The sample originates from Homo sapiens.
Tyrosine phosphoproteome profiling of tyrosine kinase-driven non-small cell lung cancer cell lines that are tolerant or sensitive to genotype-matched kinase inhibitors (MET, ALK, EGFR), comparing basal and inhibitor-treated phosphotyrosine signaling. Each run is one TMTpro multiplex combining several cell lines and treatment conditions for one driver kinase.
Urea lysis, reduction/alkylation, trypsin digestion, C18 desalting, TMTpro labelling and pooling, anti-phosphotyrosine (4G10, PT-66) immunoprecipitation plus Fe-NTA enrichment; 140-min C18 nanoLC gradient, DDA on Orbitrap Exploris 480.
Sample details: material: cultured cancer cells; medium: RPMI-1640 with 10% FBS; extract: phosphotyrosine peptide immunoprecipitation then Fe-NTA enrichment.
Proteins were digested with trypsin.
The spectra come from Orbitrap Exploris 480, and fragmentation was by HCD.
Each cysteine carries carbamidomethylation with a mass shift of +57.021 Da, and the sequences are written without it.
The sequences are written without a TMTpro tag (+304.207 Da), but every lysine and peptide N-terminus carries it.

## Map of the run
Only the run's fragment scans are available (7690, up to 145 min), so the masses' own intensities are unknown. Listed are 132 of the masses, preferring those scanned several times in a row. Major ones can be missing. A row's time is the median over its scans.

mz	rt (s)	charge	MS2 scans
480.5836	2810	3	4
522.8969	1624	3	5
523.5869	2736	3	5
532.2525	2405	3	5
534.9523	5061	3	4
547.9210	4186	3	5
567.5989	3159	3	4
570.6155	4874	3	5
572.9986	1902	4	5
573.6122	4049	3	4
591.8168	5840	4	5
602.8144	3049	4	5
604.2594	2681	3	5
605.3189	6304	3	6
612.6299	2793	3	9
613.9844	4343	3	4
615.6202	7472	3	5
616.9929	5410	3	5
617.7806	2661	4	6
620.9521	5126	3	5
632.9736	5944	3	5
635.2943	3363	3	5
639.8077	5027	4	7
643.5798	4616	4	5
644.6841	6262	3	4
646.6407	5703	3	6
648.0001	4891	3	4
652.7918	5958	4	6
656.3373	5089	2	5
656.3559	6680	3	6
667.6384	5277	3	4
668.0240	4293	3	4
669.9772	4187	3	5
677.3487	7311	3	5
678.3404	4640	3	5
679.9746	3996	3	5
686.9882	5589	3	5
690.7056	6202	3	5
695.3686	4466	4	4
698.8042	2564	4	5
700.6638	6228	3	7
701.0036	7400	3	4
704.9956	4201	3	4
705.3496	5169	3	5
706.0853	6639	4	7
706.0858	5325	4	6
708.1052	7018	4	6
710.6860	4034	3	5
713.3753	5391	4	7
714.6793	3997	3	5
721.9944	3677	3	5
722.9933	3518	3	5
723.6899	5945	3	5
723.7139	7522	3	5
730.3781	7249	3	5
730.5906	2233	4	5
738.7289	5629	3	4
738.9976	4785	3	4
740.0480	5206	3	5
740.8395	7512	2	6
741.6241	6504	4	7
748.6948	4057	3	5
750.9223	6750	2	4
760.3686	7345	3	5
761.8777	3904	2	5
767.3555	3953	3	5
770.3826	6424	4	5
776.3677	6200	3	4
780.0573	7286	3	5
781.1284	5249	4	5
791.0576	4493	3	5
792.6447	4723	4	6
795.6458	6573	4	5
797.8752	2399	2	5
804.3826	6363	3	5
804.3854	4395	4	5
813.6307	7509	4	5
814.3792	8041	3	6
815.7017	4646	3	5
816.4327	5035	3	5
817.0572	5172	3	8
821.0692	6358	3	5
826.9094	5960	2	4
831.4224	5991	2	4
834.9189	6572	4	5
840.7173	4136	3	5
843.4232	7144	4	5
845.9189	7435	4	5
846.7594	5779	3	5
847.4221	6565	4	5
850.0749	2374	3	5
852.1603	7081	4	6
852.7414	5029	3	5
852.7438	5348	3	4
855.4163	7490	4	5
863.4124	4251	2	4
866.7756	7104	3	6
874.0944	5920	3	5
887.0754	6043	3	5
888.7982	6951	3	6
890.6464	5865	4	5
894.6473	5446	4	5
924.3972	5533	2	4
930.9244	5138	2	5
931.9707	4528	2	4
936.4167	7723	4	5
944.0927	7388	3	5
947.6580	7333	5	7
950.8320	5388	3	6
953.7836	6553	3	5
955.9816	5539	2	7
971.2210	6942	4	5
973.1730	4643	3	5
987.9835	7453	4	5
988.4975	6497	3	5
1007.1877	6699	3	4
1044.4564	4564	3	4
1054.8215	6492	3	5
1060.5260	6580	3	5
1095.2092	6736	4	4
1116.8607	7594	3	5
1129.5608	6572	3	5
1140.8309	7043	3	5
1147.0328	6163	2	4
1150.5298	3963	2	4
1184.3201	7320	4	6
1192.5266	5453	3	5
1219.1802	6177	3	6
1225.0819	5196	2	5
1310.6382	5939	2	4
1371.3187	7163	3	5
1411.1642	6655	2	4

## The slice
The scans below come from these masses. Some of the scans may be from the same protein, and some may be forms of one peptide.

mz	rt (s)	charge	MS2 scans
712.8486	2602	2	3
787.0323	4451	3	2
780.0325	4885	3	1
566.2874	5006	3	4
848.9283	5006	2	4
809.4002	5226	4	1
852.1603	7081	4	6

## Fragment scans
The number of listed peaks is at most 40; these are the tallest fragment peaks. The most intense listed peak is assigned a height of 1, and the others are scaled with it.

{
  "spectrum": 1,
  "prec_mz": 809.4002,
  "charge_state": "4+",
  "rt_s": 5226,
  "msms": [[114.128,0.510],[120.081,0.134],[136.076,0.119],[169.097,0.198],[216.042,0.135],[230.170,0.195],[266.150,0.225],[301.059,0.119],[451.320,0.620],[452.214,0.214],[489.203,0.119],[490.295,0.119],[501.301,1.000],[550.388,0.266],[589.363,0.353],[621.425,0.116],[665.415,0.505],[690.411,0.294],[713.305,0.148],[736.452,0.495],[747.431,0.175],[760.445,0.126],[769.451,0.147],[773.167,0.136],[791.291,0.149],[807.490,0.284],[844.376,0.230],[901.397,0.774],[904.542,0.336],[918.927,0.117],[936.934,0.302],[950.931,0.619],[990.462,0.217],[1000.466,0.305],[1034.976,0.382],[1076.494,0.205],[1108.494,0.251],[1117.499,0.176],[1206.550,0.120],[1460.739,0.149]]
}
Peptide matches:
#1 ANVTGY[Phospho]FSPNDHNVVSM[Oxidation]PPAADVK (99%)
Source protein: Rho GTPase-activating protein 32 (ARHGAP32, A7KAX9)
Ion assignments: 120.08 -> F immonium | 136.08 -> Y immonium | 169.10 -> int PA | 216.04 -> Y(ph) immonium | 266.15 -> int PPA | 301.06 -> int GY[Phospho] | 451.32 -> y1 | 452.21 -> int PPAAD | 490.30 -> b2 | 501.30 -> y7++ | 550.39 -> y2 | 589.36 -> b3 | 665.42 -> y3 | 690.41 -> b4 | 736.45 -> y4 | 747.43 -> b5 | 807.49 -> y5 | 844.38 -> b12++ | 901.40 -> b13++ | 904.54 -> y6 | 950.93 -> b14++ | 990.46 -> b6 | 1000.47 -> b15++ | 1034.98 -> b16-H2O++ | 1108.49 -> b17-H2O++ | 1117.50 -> b17++ | 1206.55 -> b8-H2O

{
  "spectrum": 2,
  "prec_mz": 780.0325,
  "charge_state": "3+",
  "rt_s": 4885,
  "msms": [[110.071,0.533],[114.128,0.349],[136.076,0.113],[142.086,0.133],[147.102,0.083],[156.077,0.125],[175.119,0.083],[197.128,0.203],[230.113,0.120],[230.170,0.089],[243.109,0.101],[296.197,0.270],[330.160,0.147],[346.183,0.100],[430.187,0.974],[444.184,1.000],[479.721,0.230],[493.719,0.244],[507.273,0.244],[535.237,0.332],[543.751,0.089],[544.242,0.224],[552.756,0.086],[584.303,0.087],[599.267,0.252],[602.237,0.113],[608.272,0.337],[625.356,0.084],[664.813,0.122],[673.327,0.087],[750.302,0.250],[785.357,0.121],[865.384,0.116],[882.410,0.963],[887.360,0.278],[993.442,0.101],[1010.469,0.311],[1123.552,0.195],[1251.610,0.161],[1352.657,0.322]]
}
Peptide matches:
#1 SDY[Phospho]HVTQLQPYFENGR (99%)
Source protein: Rho GTPase-activating protein 32 (ARHGAP32, A7KAX9)
Ion assignments: 110.07 -> H immonium | 136.08 -> Y immonium | 175.12 -> y1 | 230.11 -> int TQ | 346.18 -> y3 | 444.18 -> b4++ | 493.72 -> b5++ | 507.27 -> b2 | 535.24 -> b6-H2O++ | 544.24 -> b6++ | 599.27 -> b7-H2O++ | 608.27 -> b7++ | 664.81 -> b8++ | 750.30 -> b3 | 785.36 -> y6 | 865.38 -> y7-NH3 | 882.41 -> y7 | 887.36 -> b4 | 993.44 -> y8-NH3 | 1010.47 -> y8 | 1123.55 -> y9 | 1251.61 -> y10 | 1352.66 -> y11

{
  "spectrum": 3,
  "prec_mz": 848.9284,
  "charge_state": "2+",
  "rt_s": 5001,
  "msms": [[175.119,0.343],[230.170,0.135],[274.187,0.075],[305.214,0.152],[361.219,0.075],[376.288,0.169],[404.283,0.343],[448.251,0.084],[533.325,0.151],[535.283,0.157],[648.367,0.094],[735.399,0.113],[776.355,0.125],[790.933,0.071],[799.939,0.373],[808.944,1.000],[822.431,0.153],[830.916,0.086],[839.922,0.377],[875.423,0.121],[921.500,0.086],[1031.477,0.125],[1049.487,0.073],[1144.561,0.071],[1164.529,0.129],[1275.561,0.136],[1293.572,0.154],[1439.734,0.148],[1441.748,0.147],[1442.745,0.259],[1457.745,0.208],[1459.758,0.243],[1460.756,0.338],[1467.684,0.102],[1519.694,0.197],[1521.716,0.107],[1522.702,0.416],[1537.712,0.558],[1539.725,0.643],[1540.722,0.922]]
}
Peptide matches:
#1 VEY[Phospho]VSSLSSSVR (99%)
Source protein: Rho GTPase-activating protein 32 (ARHGAP32, A7KAX9)
Ion assignments: 175.12 -> y1 | 274.19 -> y2 | 305.21 -> cleaved tag | 361.22 -> y3 | 376.29 -> a1 | 404.28 -> b1 | 448.25 -> y4 | 533.33 -> b2 | 535.28 -> y5 | 648.37 -> y6 | 735.40 -> y7 | 776.36 -> b3 | 799.94 -> prec-H3PO4++ | 822.43 -> y8 | 839.92 -> prec-H2O++ | 875.42 -> b4 | 921.50 -> y9 | 1031.48 -> b6-H2O | 1049.49 -> b6 | 1144.56 -> b7-H2O | 1164.53 -> y10 | 1275.56 -> y11-H2O | 1293.57 -> y11

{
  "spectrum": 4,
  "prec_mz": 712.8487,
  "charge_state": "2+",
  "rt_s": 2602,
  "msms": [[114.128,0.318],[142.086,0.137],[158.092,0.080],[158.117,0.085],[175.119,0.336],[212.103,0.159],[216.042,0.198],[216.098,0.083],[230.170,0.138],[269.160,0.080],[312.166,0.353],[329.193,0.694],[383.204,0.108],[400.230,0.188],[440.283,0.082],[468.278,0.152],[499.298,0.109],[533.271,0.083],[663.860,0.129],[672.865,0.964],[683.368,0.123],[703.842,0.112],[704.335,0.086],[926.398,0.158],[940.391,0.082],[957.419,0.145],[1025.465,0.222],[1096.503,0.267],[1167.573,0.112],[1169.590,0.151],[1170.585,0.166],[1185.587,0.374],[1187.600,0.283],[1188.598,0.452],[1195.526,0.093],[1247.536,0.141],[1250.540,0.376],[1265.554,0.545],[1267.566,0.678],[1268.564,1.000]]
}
Peptide matches:
#1 YNTY[Phospho]VAPGR (99%)
Source protein: Rho GTPase-activating protein 32 (ARHGAP32, A7KAX9)
Ion assignments: 158.09 -> y1-NH3 | 175.12 -> y1 | 216.04 -> Y(ph) immonium | 312.17 -> y3-NH3 | 329.19 -> y3 | 383.20 -> y4-NH3 | 400.23 -> y4 | 440.28 -> a1 | 468.28 -> b1 | 499.30 -> y5 | 663.86 -> prec-H3PO4++ | 683.37 -> b3 | 703.84 -> prec-H2O++ | 704.34 -> prec-NH3++ | 926.40 -> b4 | 940.39 -> y8-NH3 | 957.42 -> y8 | 1025.47 -> b5 | 1096.50 -> b6

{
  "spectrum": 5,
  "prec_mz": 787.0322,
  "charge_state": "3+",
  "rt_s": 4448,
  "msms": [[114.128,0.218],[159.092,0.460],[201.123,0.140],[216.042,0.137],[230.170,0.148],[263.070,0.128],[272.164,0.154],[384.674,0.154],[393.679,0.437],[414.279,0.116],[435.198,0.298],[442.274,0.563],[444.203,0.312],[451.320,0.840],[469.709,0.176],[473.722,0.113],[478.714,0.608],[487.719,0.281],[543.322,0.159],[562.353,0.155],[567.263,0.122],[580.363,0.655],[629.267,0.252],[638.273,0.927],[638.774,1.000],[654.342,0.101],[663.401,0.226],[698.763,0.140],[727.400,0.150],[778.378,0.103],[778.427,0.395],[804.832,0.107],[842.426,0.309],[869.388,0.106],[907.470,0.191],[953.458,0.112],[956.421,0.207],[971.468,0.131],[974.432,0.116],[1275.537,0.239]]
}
Peptide matches:
#1 HTY[Phospho]TSWDLEDM[Oxidation]EK (99%)
Source protein: Rho GTPase-activating protein 32 (ARHGAP32, A7KAX9)
Ion assignments: 159.09 -> W immonium | 216.04 -> Y(ph) immonium | 263.07 -> int DM[Oxidation] | 272.16 -> b2++ | 384.67 -> b3-H2O++ | 393.68 -> b3++ | 414.28 -> a1 | 435.20 -> b4-H2O++ | 442.27 -> b1 | 444.20 -> b4++ | 451.32 -> y1 | 478.71 -> b5-H2O++ | 487.72 -> b5++ | 543.32 -> b2 | 562.35 -> y2-H2O | 580.36 -> y2 | 629.27 -> b7-H2O++ | 638.27 -> b7++ | 638.77 -> b7++ 13C | 663.40 -> y3-CH4SO | 727.40 -> y3 | 778.43 -> y4-CH4SO | 842.43 -> y4 | 869.39 -> b4-H2O | 907.47 -> y5-CH4SO | 953.46 -> y5-H2O | 956.42 -> b5-H2O | 971.47 -> y5 | 974.43 -> b5 | 1275.54 -> b7

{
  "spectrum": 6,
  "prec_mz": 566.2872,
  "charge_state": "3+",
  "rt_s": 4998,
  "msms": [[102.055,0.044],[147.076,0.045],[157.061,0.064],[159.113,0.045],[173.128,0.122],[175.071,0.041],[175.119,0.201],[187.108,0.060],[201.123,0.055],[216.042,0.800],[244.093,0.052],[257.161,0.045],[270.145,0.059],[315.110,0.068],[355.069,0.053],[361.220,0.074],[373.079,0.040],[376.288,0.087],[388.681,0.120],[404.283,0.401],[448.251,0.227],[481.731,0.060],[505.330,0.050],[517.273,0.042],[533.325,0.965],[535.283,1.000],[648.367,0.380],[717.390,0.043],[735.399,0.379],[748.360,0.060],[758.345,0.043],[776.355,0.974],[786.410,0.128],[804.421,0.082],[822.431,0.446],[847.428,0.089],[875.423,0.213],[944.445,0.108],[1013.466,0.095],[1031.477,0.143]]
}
Same neutral mass as scan 3, at another charge and at about the same time. Shared peaks include scan 3's b4, y1, y3, y4, y5, y6, y7 and y8.
Peptide matches:
#1 VEY[Phospho]VSSLSSSVR (99%)
Source protein: Rho GTPase-activating protein 32 (ARHGAP32, A7KAX9)
Ion assignments: 102.06 -> E immonium | 147.08 -> int SS-CO | 157.06 -> int SS-H2O | 159.11 -> int VS-CO | 173.13 -> int SL-CO | 175.07 -> int SS | 175.12 -> y1 | 187.11 -> int VS | 201.12 -> int SL | 216.04 -> Y(ph) immonium | 257.16 -> y2-NH3 | 355.07 -> int EY[Phospho]-H2O | 361.22 -> y3 | 373.08 -> int EY[Phospho] | 376.29 -> a1 | 404.28 -> b1 | 448.25 -> y4 | 505.33 -> a2 | 517.27 -> y5-H2O | 533.33 -> b2 | 535.28 -> y5 | 648.37 -> y6 | 717.39 -> y7-H2O | 735.40 -> y7 | 748.36 -> a3 | 758.35 -> b3-H2O | 776.36 -> b3 | 804.42 -> y8-H2O | 822.43 -> y8 | 847.43 -> a4 | 875.42 -> b4 | 944.45 -> b5-H2O | 1031.48 -> b6-H2O

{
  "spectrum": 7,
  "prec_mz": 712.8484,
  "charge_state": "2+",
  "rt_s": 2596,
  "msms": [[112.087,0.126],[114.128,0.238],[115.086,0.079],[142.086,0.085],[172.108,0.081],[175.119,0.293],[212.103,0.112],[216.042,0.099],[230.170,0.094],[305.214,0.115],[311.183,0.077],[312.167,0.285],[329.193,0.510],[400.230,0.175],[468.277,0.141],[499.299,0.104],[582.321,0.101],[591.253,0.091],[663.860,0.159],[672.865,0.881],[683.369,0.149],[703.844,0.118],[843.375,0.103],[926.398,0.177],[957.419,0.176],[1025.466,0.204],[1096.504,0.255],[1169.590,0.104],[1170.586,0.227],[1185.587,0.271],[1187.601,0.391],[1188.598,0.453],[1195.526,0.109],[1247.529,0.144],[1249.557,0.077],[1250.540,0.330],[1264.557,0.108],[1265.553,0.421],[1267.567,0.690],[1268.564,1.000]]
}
The same precursor as scan 4 and at about the same time. The peaks in common include that scan's b4, b5, b6, y1, y3, y4, y5 and y8.
Peptide matches:
#1 YNTY[Phospho]VAPGR (99%)
Source protein: Rho GTPase-activating protein 32 (ARHGAP32, A7KAX9)
Ion assignments: 112.09 -> R-NH3 immonium | 175.12 -> y1 | 216.04 -> Y(ph) immonium | 305.21 -> cleaved tag | 311.18 -> y3-H2O | 312.17 -> y3-NH3 | 329.19 -> y3 | 400.23 -> y4 | 468.28 -> b1 | 499.30 -> y5 | 582.32 -> b2 | 663.86 -> prec-H3PO4++ | 683.37 -> b3 | 703.84 -> prec-H2O++ | 843.38 -> y7 | 926.40 -> b4 | 957.42 -> y8 | 1025.47 -> b5 | 1096.50 -> b6

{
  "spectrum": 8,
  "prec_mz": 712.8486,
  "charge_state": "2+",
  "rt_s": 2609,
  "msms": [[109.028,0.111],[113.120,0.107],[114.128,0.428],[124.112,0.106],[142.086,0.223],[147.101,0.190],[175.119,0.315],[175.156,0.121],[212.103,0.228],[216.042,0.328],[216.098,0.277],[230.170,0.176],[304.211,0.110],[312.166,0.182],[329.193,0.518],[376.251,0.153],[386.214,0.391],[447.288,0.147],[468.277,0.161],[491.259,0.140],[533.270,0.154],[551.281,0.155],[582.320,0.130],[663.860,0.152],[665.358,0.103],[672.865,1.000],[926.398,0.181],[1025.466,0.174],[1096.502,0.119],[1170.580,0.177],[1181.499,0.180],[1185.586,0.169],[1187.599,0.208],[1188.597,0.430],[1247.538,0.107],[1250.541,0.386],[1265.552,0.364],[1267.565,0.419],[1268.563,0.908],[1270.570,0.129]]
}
The same precursor as scan 4 and at about the same time. The peaks in common include that scan's b1, b4, b5, b6, y1 and y3.
Peptide matches:
#1 YNTY[Phospho]VAPGR (99%)
Source protein: Rho GTPase-activating protein 32 (ARHGAP32, A7KAX9)
Ion assignments: 175.12 -> y1 | 216.04 -> Y(ph) immonium | 312.17 -> y3-NH3 | 329.19 -> y3 | 468.28 -> b1 | 582.32 -> b2 | 663.86 -> prec-H3PO4++ | 665.36 -> b3-H2O | 926.40 -> b4 | 1025.47 -> b5 | 1096.50 -> b6

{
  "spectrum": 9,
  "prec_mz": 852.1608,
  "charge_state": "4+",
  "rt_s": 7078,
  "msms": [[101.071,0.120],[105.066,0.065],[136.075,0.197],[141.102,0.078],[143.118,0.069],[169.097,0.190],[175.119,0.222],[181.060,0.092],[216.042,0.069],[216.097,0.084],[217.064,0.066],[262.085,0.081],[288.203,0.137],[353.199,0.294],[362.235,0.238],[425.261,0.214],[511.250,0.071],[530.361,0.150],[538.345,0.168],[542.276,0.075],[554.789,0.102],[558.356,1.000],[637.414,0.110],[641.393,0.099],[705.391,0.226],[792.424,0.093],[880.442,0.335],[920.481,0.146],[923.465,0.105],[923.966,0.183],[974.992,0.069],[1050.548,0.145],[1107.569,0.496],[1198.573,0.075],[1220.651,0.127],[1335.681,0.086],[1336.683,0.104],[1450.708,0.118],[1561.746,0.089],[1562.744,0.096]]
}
Peptide matches:
#1 GPVM[Oxidation]SQYDNM[Oxidation]TPAVQDDLGGIY[Phospho]VIHLR (99%)
Source protein: Rho GTPase-activating protein 32 (ARHGAP32, A7KAX9)
Ion assignments: 101.07 -> Q immonium | 136.08 -> Y immonium | 141.10 -> int PA-CO | 169.10 -> int PA | 175.12 -> y1 | 216.04 -> Y(ph) immonium | 216.10 -> int SQ | 262.09 -> int NM[Oxidation] | 288.20 -> y2 | 362.24 -> b1 | 425.26 -> y3 | 511.25 -> int PAVQD | 530.36 -> a3 | 538.35 -> y4 | 558.36 -> b3 | 637.41 -> y5 | 641.39 -> b4-CH4SO | 705.39 -> b4 | 792.42 -> b5 | 880.44 -> y6 | 920.48 -> b6 | 923.47 -> y16++ | 923.97 -> y16++ 13C | 1050.55 -> y8 | 1107.57 -> y9 | 1198.57 -> b8 | 1220.65 -> y10 | 1335.68 -> y11 | 1336.68 -> y11 13C | 1450.71 -> y12 | 1561.75 -> y13-NH3 | 1562.74 -> y13-NH3 13C

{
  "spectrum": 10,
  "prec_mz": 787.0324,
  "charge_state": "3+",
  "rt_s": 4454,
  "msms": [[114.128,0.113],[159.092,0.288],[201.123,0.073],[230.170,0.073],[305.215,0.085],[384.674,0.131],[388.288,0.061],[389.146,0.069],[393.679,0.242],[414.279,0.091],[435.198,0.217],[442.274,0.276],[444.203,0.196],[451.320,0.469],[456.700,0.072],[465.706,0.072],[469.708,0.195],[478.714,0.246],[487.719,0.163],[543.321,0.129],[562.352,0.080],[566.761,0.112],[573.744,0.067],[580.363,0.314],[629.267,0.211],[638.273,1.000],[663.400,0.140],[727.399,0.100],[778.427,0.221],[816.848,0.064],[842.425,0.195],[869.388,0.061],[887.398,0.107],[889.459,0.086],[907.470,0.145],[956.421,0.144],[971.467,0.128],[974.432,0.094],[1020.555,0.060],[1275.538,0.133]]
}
Same precursor as scan 5 and at about the same time. Recurring here: scan 5's b5++, b7, b7++, y1, y2, y3, y4 and y5.
Peptide matches:
#1 HTY[Phospho]TSWDLEDM[Oxidation]EK (99%)
Source protein: Rho GTPase-activating protein 32 (ARHGAP32, A7KAX9)
Ion assignments: 159.09 -> W immonium | 305.22 -> cleaved tag | 384.67 -> b3-H2O++ | 389.15 -> int SWD | 393.68 -> b3++ | 414.28 -> a1 | 435.20 -> b4-H2O++ | 442.27 -> b1 | 444.20 -> b4++ | 451.32 -> y1 | 478.71 -> b5-H2O++ | 487.72 -> b5++ | 543.32 -> b2 | 562.35 -> y2-H2O | 580.36 -> y2 | 629.27 -> b7-H2O++ | 638.27 -> b7++ | 663.40 -> y3-CH4SO | 727.40 -> y3 | 778.43 -> y4-CH4SO | 816.85 -> b10++ | 842.43 -> y4 | 869.39 -> b4-H2O | 887.40 -> b4 | 907.47 -> y5-CH4SO | 956.42 -> b5-H2O | 971.47 -> y5 | 974.43 -> b5 | 1020.56 -> y6-CH4SO | 1275.54 -> b7

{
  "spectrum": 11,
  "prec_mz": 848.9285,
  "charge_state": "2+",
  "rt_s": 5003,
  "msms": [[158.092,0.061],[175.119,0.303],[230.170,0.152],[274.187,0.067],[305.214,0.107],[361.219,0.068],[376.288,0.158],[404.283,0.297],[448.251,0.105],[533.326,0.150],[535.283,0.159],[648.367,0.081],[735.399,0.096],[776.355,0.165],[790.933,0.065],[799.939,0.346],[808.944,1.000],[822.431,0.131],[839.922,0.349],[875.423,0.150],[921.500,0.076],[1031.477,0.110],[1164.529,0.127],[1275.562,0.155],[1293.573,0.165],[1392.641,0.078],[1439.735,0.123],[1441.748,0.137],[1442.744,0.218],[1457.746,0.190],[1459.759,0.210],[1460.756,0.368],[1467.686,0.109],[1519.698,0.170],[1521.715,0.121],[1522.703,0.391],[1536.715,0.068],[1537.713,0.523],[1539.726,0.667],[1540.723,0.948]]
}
The same precursor as scan 3 and at about the same time. Shared peaks include scan 3's y4, y5, y6, y7, y8, y9, y10 and y11.
Peptide matches:
#1 VEY[Phospho]VSSLSSSVR (99%)
Source protein: Rho GTPase-activating protein 32 (ARHGAP32, A7KAX9)
Ion assignments: 158.09 -> y1-NH3 | 175.12 -> y1 | 274.19 -> y2 | 305.21 -> cleaved tag | 361.22 -> y3 | 376.29 -> a1 | 404.28 -> b1 | 448.25 -> y4 | 533.33 -> b2 | 535.28 -> y5 | 648.37 -> y6 | 735.40 -> y7 | 776.36 -> b3 | 799.94 -> prec-H3PO4++ | 822.43 -> y8 | 839.92 -> prec-H2O++ | 875.42 -> b4 | 921.50 -> y9 | 1031.48 -> b6-H2O | 1164.53 -> y10 | 1275.56 -> y11-H2O | 1293.57 -> y11

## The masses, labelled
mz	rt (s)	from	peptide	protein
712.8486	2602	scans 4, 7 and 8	YNTY[Phospho]VAPGR	ARHGAP32
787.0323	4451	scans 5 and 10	HTY[Phospho]TSWDLEDM[Oxidation]EK	ARHGAP32
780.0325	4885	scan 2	SDY[Phospho]HVTQLQPYFENGR	ARHGAP32
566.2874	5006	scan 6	VEY[Phospho]VSSLSSSVR	ARHGAP32
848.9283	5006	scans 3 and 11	VEY[Phospho]VSSLSSSVR	ARHGAP32
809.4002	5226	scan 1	ANVTGY[Phospho]FSPNDHNVVSM[Oxidation]PPAADVK	ARHGAP32
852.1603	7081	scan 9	GPVM[Oxidation]SQYDNM[Oxidation]TPAVQDDLGGIY[Phospho]VIHLR	ARHGAP32

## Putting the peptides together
- Scans 1, 2, 3, 4, 5, 6, 7, 8, 9, 10 and 11: 6 peptides of Rho GTPase-activating protein 32 (ARHGAP32, A7KAX9). These scans cover residues 1534-1542, 1555-1566, 1630-1645, 1713-1749 and 1767-1793 of its 2087 residues.